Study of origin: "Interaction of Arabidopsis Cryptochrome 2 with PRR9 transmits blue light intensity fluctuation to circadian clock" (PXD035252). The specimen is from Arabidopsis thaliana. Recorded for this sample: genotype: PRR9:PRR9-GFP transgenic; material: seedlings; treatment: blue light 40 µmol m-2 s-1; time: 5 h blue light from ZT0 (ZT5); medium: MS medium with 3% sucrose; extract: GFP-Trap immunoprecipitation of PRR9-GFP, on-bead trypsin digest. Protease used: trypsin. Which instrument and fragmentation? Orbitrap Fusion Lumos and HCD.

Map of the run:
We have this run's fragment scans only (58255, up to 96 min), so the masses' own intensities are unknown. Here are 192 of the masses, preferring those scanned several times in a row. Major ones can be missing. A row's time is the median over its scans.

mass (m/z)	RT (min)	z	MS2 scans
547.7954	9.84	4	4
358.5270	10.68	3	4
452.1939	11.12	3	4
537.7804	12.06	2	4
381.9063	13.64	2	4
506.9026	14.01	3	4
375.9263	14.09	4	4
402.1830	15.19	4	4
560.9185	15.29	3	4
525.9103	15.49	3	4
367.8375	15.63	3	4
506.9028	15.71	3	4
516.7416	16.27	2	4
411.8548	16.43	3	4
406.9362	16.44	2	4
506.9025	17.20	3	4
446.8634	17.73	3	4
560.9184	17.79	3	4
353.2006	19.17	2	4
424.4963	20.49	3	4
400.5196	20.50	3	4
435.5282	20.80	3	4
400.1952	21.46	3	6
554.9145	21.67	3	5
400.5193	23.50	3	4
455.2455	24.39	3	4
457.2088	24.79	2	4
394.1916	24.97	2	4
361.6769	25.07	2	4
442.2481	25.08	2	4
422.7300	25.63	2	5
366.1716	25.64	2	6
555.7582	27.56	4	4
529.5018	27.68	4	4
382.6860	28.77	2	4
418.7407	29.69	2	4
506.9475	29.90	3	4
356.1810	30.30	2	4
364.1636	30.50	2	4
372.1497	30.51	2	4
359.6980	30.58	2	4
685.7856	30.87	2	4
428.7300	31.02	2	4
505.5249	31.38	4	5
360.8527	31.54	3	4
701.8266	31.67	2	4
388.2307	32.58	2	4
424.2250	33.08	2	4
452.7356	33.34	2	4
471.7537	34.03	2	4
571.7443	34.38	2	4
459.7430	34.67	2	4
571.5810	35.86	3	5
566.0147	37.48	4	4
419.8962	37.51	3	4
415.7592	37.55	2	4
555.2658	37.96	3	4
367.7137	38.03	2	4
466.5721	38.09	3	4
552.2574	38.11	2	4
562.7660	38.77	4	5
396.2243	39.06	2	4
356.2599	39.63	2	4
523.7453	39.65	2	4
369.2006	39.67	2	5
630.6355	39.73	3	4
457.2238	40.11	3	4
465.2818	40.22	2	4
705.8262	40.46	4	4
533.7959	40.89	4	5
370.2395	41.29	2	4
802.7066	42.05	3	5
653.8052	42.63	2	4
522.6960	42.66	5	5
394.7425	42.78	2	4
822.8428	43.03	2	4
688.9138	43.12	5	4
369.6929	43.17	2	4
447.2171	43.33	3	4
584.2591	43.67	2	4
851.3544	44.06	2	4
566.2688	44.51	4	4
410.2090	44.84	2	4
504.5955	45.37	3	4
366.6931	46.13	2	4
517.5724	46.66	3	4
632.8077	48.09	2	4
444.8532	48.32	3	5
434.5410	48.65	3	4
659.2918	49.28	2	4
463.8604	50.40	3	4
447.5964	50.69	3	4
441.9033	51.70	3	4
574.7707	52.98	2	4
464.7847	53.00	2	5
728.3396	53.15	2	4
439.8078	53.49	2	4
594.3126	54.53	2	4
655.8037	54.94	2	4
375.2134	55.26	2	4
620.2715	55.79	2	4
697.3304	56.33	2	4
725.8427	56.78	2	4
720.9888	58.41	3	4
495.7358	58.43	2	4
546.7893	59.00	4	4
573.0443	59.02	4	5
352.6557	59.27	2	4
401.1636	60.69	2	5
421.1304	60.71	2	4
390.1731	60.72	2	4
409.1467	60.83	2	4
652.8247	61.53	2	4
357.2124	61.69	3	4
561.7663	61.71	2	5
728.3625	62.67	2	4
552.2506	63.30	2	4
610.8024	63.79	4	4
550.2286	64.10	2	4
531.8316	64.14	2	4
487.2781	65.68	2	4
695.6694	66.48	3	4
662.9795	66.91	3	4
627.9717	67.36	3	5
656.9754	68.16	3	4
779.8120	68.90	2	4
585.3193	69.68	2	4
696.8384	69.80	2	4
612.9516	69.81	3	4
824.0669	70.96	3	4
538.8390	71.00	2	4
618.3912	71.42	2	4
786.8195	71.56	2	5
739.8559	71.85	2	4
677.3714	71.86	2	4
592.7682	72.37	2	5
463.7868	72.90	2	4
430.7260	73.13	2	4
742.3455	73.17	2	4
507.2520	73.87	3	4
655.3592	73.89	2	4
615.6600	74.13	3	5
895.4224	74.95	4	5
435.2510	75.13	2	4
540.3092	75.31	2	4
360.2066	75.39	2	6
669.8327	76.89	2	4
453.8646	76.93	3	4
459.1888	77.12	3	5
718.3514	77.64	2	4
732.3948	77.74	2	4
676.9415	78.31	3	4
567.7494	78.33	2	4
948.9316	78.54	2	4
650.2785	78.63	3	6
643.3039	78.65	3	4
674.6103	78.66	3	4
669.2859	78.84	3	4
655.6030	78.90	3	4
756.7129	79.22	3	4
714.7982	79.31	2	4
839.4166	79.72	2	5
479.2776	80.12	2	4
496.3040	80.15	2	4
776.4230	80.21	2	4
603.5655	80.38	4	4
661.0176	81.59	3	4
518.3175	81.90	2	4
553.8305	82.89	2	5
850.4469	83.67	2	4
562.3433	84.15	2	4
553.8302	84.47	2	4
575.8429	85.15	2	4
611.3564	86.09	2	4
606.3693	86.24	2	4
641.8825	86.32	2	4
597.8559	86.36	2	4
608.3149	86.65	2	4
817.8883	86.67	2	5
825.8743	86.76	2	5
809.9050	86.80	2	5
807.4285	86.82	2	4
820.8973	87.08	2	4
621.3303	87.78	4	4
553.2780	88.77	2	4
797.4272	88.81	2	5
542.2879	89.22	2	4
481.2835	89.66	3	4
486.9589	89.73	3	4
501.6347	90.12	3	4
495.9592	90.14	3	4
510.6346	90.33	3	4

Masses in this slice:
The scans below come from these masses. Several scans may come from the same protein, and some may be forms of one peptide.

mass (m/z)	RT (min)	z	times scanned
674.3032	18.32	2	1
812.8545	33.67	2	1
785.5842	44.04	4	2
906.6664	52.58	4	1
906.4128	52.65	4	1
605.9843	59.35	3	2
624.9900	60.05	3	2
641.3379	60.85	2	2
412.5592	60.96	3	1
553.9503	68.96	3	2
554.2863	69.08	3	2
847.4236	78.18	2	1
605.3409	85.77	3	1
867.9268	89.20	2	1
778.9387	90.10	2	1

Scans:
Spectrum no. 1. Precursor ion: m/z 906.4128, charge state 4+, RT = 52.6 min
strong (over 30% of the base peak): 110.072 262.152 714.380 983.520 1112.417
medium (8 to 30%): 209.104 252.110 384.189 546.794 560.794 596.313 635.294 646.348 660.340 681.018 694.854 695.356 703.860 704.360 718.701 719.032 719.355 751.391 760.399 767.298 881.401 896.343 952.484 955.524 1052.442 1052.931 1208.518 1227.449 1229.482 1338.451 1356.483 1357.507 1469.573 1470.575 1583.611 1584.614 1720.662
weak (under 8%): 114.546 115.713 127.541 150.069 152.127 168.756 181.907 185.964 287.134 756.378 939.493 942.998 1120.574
Fragment matches: {"y2 +SR": 262.152, "y6": 767.298, "y7 +E": 896.343, "y9 +TD": 1112.417, "y10 +D": 1227.449, "y11 +E": 1356.483, "y12 +L": 1469.573, "y13 +N": 1583.611, "y14 +H": 1720.662, "y18++": 1052.442, "b6": 714.380, "b9 +PTA": 983.520, "b10 +H": 1120.574, "b10++": 560.794, "b11++ +A": 596.313, "b12++ +Q": 660.340, "b13++ +S": 703.860, "b14++ +L": 760.399, "b20+++": 718.701, "b21+++ +L": 756.378, "b13-H2O++": 694.854, "b14-H2O++": 751.391, "b18-H2O++": 942.998, "a9": 955.524, "int(AH)": 209.104, "int(HN)": 252.110, "int(AQS)": 287.134, "int(PASQ)": 384.189, "int(PASQHN)": 635.294, "imm H": 110.072, "b13-H2O++ M+1": 695.356, "b13++ M+1": 704.360, "y12 M+1": 1470.575, "y13 M+1": 1584.614}
Top hit: LTLRDDPTAHAQSLPASQHNLEDTDETC(cam)EDSR - 99%

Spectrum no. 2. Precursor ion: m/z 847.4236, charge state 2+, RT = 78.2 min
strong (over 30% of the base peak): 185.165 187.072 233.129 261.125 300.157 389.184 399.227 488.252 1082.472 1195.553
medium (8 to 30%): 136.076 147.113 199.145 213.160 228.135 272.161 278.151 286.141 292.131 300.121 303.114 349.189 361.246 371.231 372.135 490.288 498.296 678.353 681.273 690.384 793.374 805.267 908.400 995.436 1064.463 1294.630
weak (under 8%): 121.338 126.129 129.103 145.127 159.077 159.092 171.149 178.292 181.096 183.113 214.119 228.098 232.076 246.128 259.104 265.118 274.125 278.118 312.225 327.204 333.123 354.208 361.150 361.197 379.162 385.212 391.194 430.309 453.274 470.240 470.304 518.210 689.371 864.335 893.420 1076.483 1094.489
Fragment matches: {"y1 +K": 147.113, "y3 +TI": 361.246, "y4 +E": 490.288, "y6 +GM": 678.353, "y7 +D": 793.374, "y8 +D": 908.400, "y9 +S": 995.436, "y10 +S": 1082.472, "y11 +L": 1195.553, "y12 +V": 1294.630, "b2 +GE": 187.072, "b3 +I": 300.157, "b4 +V": 399.227, "b5 +V": 498.296, "y1-H2O": 129.103, "y10-H2O": 1064.463, "a2": 159.077, "a3": 272.161, "a4": 371.231}
Top hit: GEIVVLSSDDGMETIK as its M+1 isotope - 99%

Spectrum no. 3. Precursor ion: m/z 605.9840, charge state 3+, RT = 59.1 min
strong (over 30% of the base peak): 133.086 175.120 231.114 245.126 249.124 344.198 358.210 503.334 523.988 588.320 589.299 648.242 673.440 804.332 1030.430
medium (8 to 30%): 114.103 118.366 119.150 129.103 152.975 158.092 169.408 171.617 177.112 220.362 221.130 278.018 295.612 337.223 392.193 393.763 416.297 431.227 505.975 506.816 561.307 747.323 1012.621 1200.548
Fragment matches: {"y1 +R": 175.120, "y3 +LK": 416.297, "y4 +S": 503.334, "y6 +GL": 673.440, "y6++": 337.223, "y7++ +L": 393.763, "y9 +PE": 1012.621, "y9++": 506.816, "b5": 648.242, "b6 +V": 747.323, "b7 +G": 804.332, "b9 +PE": 1030.430, "b11 +LG": 1200.548, "y1-NH3": 158.092}
Top hit: SRDEC(cam)VGPELGLSLKR - 99%

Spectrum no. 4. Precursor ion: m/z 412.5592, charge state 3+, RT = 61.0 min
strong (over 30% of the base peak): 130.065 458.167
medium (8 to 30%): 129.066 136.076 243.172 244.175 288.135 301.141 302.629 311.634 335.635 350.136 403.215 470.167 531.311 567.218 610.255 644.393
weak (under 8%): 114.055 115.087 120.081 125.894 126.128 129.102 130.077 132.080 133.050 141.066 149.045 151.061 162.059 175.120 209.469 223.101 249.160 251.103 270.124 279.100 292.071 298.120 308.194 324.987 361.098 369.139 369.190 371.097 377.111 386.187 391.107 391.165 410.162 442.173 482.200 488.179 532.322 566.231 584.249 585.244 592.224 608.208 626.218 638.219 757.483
Fragment matches: {"y1 +R": 175.120, "y3 +PM": 403.215, "y4 +K": 531.311, "y5 +I": 644.393, "y6 +L": 757.483, "b2 +GA": 129.066, "y3-NH3": 386.187, "imm Y": 136.076}
Top hit: GAADYLIKPMR as its M+1 isotope - 99%

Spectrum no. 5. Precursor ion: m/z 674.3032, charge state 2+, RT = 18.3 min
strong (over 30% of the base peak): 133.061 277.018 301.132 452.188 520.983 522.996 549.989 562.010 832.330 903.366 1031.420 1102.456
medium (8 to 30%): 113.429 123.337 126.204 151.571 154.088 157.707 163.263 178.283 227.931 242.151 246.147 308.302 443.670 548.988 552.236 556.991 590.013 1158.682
Fragment matches: {"y1 +N": 133.061, "y2 +I": 246.147, "b2 +YH": 301.132, "b8": 832.330, "b9 +A": 903.366, "b9++": 452.188, "b10 +Q": 1031.420, "b11 +A": 1102.456, "b9-NH3++": 443.670}
Top hit: YHSDQGSGAQAIN - 90%

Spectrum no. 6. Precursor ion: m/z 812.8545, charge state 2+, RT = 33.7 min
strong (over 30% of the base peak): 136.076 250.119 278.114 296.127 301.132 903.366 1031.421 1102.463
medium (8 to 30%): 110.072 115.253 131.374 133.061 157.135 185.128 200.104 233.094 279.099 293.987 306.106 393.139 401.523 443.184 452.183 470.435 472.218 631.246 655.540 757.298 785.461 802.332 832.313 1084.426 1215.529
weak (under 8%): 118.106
Compared with scan 5, the neutral mass is about 277.10 Da heavier. The peaks in common include that scan's b2, b8, b9, b9++, b10, b11 and y1.
Fragment matches: {"y1 +N": 133.061, "y2 +Y": 296.127, "b2 +YH": 301.132, "b5 +SDQ": 631.246, "b8 +GSG": 832.313, "b9 +A": 903.366, "b9++": 452.183, "b10 +Q": 1031.421, "b11 +A": 1102.463, "b12 +I": 1215.529, "y2-H2O": 278.114, "y2-NH3": 279.099, "y3-NH3": 393.139, "b7-H2O": 757.298, "b9-H2O++": 443.184, "b11-H2O": 1084.426, "int(AI-CO)": 157.135, "int(AI)": 185.128, "int(AQ)": 200.104, "imm H": 110.072, "imm Y": 136.076}
Top hit: YHSDQGSGAQAINYN - 99%

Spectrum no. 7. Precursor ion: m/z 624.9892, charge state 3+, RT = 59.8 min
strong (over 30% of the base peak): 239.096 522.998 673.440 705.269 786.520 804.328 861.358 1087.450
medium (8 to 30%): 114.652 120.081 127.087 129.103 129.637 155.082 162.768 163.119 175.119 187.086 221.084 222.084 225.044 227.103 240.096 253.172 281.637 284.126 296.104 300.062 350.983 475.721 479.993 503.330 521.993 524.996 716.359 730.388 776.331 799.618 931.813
Fragment matches: {"y1 +R": 175.119, "y4 +SLK": 503.330, "y6 +GL": 673.440, "y7 +L": 786.520, "b5": 705.269, "b6 +V": 804.328, "b7 +G": 861.358, "b9 +PE": 1087.450, "int(GP-CO)": 127.087, "int(GP)": 155.082, "int(PE)": 227.103, "int(GPE)": 284.126}
Top hit: (cam)-SRDEC(cam)VGPELGLSLKR - 30%; another sequence or form - 70%

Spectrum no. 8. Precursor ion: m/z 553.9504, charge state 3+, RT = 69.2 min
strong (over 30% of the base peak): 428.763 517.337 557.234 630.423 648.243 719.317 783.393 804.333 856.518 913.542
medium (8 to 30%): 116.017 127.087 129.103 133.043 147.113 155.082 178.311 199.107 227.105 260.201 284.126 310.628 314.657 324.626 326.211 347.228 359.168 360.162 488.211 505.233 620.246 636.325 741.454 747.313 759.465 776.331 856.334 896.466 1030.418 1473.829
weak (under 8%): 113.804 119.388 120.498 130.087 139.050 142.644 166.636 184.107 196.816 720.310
Compared with scan 3, the neutral mass is about 156.10 Da lighter. Shared peaks include scan 3's b5, b6, b7 and b9. Moved by the same mass, divided by the ion's charge: scan 3's y3 to 260.201 (y2 here), y4 to 347.228 (y3 here), y6 to 517.337 (y5 here), y9 to 856.518 (y8 here), y9++ to 428.763 (y8++ here).
Fragment matches: {"y1 +K": 147.113, "y2 +L": 260.201, "y3 +S": 347.228, "y5 +GL": 517.337, "y6 +L": 630.423, "y7 +E": 759.465, "y8 +P": 856.518, "y8++": 428.763, "y9 +G": 913.542, "b3 +SRD": 359.168, "b4 +E": 488.211, "b5 +C(cam)": 648.243, "b5++": 324.626, "b6 +V": 747.313, "b7 +G": 804.333, "b9 +PE": 1030.418, "y1-H2O": 129.103, "y1-NH3": 130.087, "y7-H2O": 741.454, "a5": 620.246, "a6": 719.317, "int(GP-CO)": 127.087, "int(GP)": 155.082, "int(PE-CO)": 199.107, "int(PE)": 227.105, "int(GPE)": 284.126, "imm C(cam)": 133.043}
Top hit: SRDEC(cam)VGPELGLSLK - 99%

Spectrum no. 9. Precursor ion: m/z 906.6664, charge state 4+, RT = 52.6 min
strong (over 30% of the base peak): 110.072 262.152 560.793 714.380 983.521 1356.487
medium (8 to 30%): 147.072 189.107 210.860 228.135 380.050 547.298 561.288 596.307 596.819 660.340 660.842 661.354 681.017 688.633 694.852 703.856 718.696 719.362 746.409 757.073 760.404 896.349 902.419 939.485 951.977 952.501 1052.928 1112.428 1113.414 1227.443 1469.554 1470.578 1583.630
Fragment matches: {"y2 +SR": 262.152, "y7": 896.349, "y9 +TD": 1112.428, "y10 +D": 1227.443, "y11 +E": 1356.487, "y12 +L": 1469.554, "y13 +N": 1583.630, "b6": 714.380, "b9 +PTA": 983.521, "b10++ +H": 560.793, "b11++ +A": 596.307, "b12++ +Q": 660.340, "b13++ +S": 703.856, "b14++ +L": 760.404, "b18++": 951.977, "b20+++ +HN": 718.696, "b13-H2O++": 694.852, "int(NL)": 228.135, "imm H": 110.072, "b12++ M+1": 660.842}
Top hit: LTLRDDPTAHAQSLPASQHNLEDTDETC(cam)EDSR as its M+1 isotope - 85%; another sequence or form - 15%

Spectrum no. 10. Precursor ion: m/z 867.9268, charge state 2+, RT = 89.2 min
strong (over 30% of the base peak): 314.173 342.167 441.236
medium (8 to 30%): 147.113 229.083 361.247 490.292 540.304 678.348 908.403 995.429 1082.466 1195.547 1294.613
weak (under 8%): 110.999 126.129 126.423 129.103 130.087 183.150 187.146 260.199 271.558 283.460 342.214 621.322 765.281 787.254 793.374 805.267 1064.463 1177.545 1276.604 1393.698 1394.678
Fragment matches: {"y1 +K": 147.113, "y2 +I": 260.199, "y3 +T": 361.247, "y4 +E": 490.292, "y5 +M": 621.322, "y6 +G": 678.348, "y7 +D": 793.374, "y8 +D": 908.403, "y9 +S": 995.429, "y10 +S": 1082.466, "y11 +L": 1195.547, "y12 +V": 1294.613, "y13 +V": 1393.698, "b2 +(ac)-GE": 229.083, "b3 +I": 342.167, "b4 +V": 441.236, "b5 +V": 540.304, "y1-H2O": 129.103, "y1-NH3": 130.087, "y10-H2O": 1064.463, "y11-H2O": 1177.545, "y12-H2O": 1276.604, "a3": 314.173}
Top hit: (ac)-GEIVVLSSDDGMETIK - 99%

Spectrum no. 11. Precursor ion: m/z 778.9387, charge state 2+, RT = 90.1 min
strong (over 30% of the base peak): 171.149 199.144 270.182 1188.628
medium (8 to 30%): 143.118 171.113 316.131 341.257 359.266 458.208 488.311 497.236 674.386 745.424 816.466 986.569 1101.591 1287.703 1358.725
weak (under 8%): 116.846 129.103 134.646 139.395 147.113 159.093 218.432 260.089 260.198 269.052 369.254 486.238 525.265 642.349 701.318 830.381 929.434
Fragment matches: {"y1 +K": 147.113, "y2 +L": 260.198, "y3 +V": 359.266, "y4 +E": 488.311, "y5 +W": 674.386, "y6 +A": 745.424, "y7 +A": 816.466, "y9 +GL": 986.569, "y10 +D": 1101.591, "y11 +S": 1188.628, "y12 +V": 1287.703, "y13 +A": 1358.725, "b2 +VV": 199.144, "b3 +A": 270.182, "b4 +V": 369.254, "y1-H2O": 129.103, "y3-H2O": 341.257, "a2": 171.149, "int(VA-CO)": 143.118, "int(VA)": 171.113, "int(SDG)": 260.089, "int(WE)": 316.131, "int(AAWE)": 458.208, "int(AWEV)": 486.238, "imm W": 159.093}
Top hit: VVAVSDGLAAWEVLK - 99%

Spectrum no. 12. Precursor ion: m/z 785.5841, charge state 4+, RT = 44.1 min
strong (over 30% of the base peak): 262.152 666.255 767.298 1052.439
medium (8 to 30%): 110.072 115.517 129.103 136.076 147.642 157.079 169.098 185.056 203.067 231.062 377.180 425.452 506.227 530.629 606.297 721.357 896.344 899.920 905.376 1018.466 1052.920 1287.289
Compared with scan 1, this peptide measures about 483.31 Da lighter. Shared peaks include scan 1's y2, y6, y7 and y18++. Shifted by that mass: scan 1's b6 to 231.062 (b2 here).
Fragment matches: {"y2 +SR": 262.152, "y3 +D": 377.180, "y4 +E": 506.227, "y5 +C(cam)": 666.255, "y6 +T": 767.298, "y7 +E": 896.344, "y18++": 1052.439, "b2 +DD": 231.062, "b9-H2O": 905.376, "b10-H2O": 1018.466, "a2": 203.067, "int(PA)": 169.098, "imm H": 110.072}
Top hit: DDPTAHAQSLPASQHNLEDTDETC(cam)EDSR - 90%

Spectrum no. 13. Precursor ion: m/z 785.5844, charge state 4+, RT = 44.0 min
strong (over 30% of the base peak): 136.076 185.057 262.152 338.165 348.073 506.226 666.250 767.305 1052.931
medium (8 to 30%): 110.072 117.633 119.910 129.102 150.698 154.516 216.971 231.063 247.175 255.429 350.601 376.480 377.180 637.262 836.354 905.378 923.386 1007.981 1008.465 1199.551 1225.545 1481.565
Same precursor as scan 12 and at about the same time. Shared peaks include scan 12's b2, y2, y3, y4, y5 and y6.
Fragment matches: {"y2 +SR": 262.152, "y3 +D": 377.180, "y4 +E": 506.226, "y5 +C(cam)": 666.250, "y6 +T": 767.305, "b2 +DD": 231.063, "b6": 637.262, "b8 +AQ": 836.354, "b9 +S": 923.386, "b9-H2O": 905.378, "imm H": 110.072}
Top hit: DDPTAHAQSLPASQHNLEDTDETC(cam)EDSR - 90%

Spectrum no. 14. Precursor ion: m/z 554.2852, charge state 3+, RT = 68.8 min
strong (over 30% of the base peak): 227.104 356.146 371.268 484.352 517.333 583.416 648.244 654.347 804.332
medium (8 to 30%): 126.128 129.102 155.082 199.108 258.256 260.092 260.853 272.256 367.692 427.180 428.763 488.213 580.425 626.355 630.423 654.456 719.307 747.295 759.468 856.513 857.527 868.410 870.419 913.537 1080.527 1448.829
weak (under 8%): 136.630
Fragment matches: {"y5": 517.333, "y6 +L": 630.423, "y7 +E": 759.468, "y8 +P": 856.513, "y8++": 428.763, "y9 +G": 913.537, "b4": 488.213, "b5 +C(cam)": 648.244, "b7 +VG": 804.332, "y1-H2O": 129.102}
Top hit: SRDEC(cam)VGPELGLSLK as its M+1 isotope - 99%

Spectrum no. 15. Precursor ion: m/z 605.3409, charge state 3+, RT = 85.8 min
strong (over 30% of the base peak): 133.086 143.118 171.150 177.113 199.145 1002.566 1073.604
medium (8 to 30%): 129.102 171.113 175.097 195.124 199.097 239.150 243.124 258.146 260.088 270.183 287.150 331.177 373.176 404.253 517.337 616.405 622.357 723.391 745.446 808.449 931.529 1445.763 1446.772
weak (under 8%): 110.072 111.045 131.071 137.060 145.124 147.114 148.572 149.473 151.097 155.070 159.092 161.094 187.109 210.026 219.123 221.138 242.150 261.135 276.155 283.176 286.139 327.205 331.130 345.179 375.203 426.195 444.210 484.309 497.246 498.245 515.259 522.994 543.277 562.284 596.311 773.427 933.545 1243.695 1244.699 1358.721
Compared with scan 11, this peptide measures about 257.14 Da heavier. The peaks in common include scan 11's b2, b3 and y1. Moved by the same mass: scan 11's y2 to 517.337 (y4 here), y3 to 616.405 (y5 here), y4 to 745.446 (y6 here), y5 to 931.529 (y7 here), y6 to 1002.566 (y8 here).
Fragment matches: {"y1 +K": 147.114, "y2 +E": 276.155, "y3 +K": 404.253, "y4 +L": 517.337, "y5 +V": 616.405, "y6 +E": 745.446, "y7 +W": 931.529, "y8 +A": 1002.566, "y9 +A": 1073.604, "y11 +GL": 1243.695, "y11++": 622.357, "y12 +D": 1358.721, "y13 +S": 1445.763, "y13++": 723.391, "y15++ +AV": 808.449, "b2 +VV": 199.145, "b3 +A": 270.183, "y1-H2O": 129.102, "y2-H2O": 258.146, "a2": 171.150, "int(VA-CO)": 143.118, "int(VA)": 171.113, "int(VS)": 187.109, "int(GLA)": 242.150, "int(SDG)": 260.088, "int(DGL)": 286.139, "int(AVSD)": 373.176, "imm W": 159.092, "y11 M+1": 1244.699, "y13 M+1": 1446.772}
Top hit: VVAVSDGLAAWEVLKEK - 99%

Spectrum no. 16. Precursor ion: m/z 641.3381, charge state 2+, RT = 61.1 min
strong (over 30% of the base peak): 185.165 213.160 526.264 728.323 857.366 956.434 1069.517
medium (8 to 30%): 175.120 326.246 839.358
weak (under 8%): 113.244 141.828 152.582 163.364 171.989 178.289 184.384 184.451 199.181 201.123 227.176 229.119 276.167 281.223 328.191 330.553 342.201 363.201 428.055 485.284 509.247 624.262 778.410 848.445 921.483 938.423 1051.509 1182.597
Fragment matches: {"y1 +R": 175.120, "y2 +T": 276.167, "y3 +S": 363.201, "y4 +Y": 526.264, "y6 +SD": 728.323, "y7 +E": 857.366, "y8 +V": 956.434, "y9 +L": 1069.517, "y10 +L": 1182.597, "b2 +VL": 213.160, "b3 +L": 326.246, "y5-NH3": 624.262, "y7-H2O": 839.358, "y8-H2O": 938.423, "y9-H2O": 1051.509, "a2": 185.165, "int(LL-CO)": 199.181, "int(VE-CO)": 201.123, "int(LL)": 227.176, "int(VE)": 229.119, "int(LVE)": 342.201}
Top hit: VLLVESDYSTR - 99%

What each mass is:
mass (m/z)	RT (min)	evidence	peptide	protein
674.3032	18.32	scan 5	YHSDQGSGAQAIN	APRR9
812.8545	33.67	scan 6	YHSDQGSGAQAINYN	APRR9
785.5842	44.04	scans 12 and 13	DDPTAHAQSLPASQHNLEDTDETC(cam)EDSR	APRR9
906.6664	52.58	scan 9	LTLRDDPTAHAQSLPASQHNLEDTDETC(cam)EDSR as its M+1 isotope	APRR9
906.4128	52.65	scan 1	LTLRDDPTAHAQSLPASQHNLEDTDETC(cam)EDSR	APRR9
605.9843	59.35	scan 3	SRDEC(cam)VGPELGLSLKR	APRR9
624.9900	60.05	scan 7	(cam)-SRDEC(cam)VGPELGLSLKR (only a guess)	APRR9, if the peptide is right
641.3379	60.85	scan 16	VLLVESDYSTR	APRR9
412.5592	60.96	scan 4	GAADYLIKPMR as its M+1 isotope	APRR9
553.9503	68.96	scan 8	SRDEC(cam)VGPELGLSLK	APRR9
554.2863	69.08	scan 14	SRDEC(cam)VGPELGLSLK as its M+1 isotope	APRR9
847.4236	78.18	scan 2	GEIVVLSSDDGMETIK as its M+1 isotope	APRR9
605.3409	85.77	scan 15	VVAVSDGLAAWEVLKEK	APRR9
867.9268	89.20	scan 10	(ac)-GEIVVLSSDDGMETIK	APRR9
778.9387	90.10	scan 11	VVAVSDGLAAWEVLK	APRR9

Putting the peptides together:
- Scans 1, 2, 3, 4, 5, 6, 8, 9, 10, 11, 12, 13, 14, 15 and 16: 11 peptides of Two-component response regulator-like APRR9 (APRR9, Q8L500). These scans cover residues 2-17, 39-49, 63-79, 134-144, 159-205 and 249-264 of its 468 residues. Scan 7 may belong here too.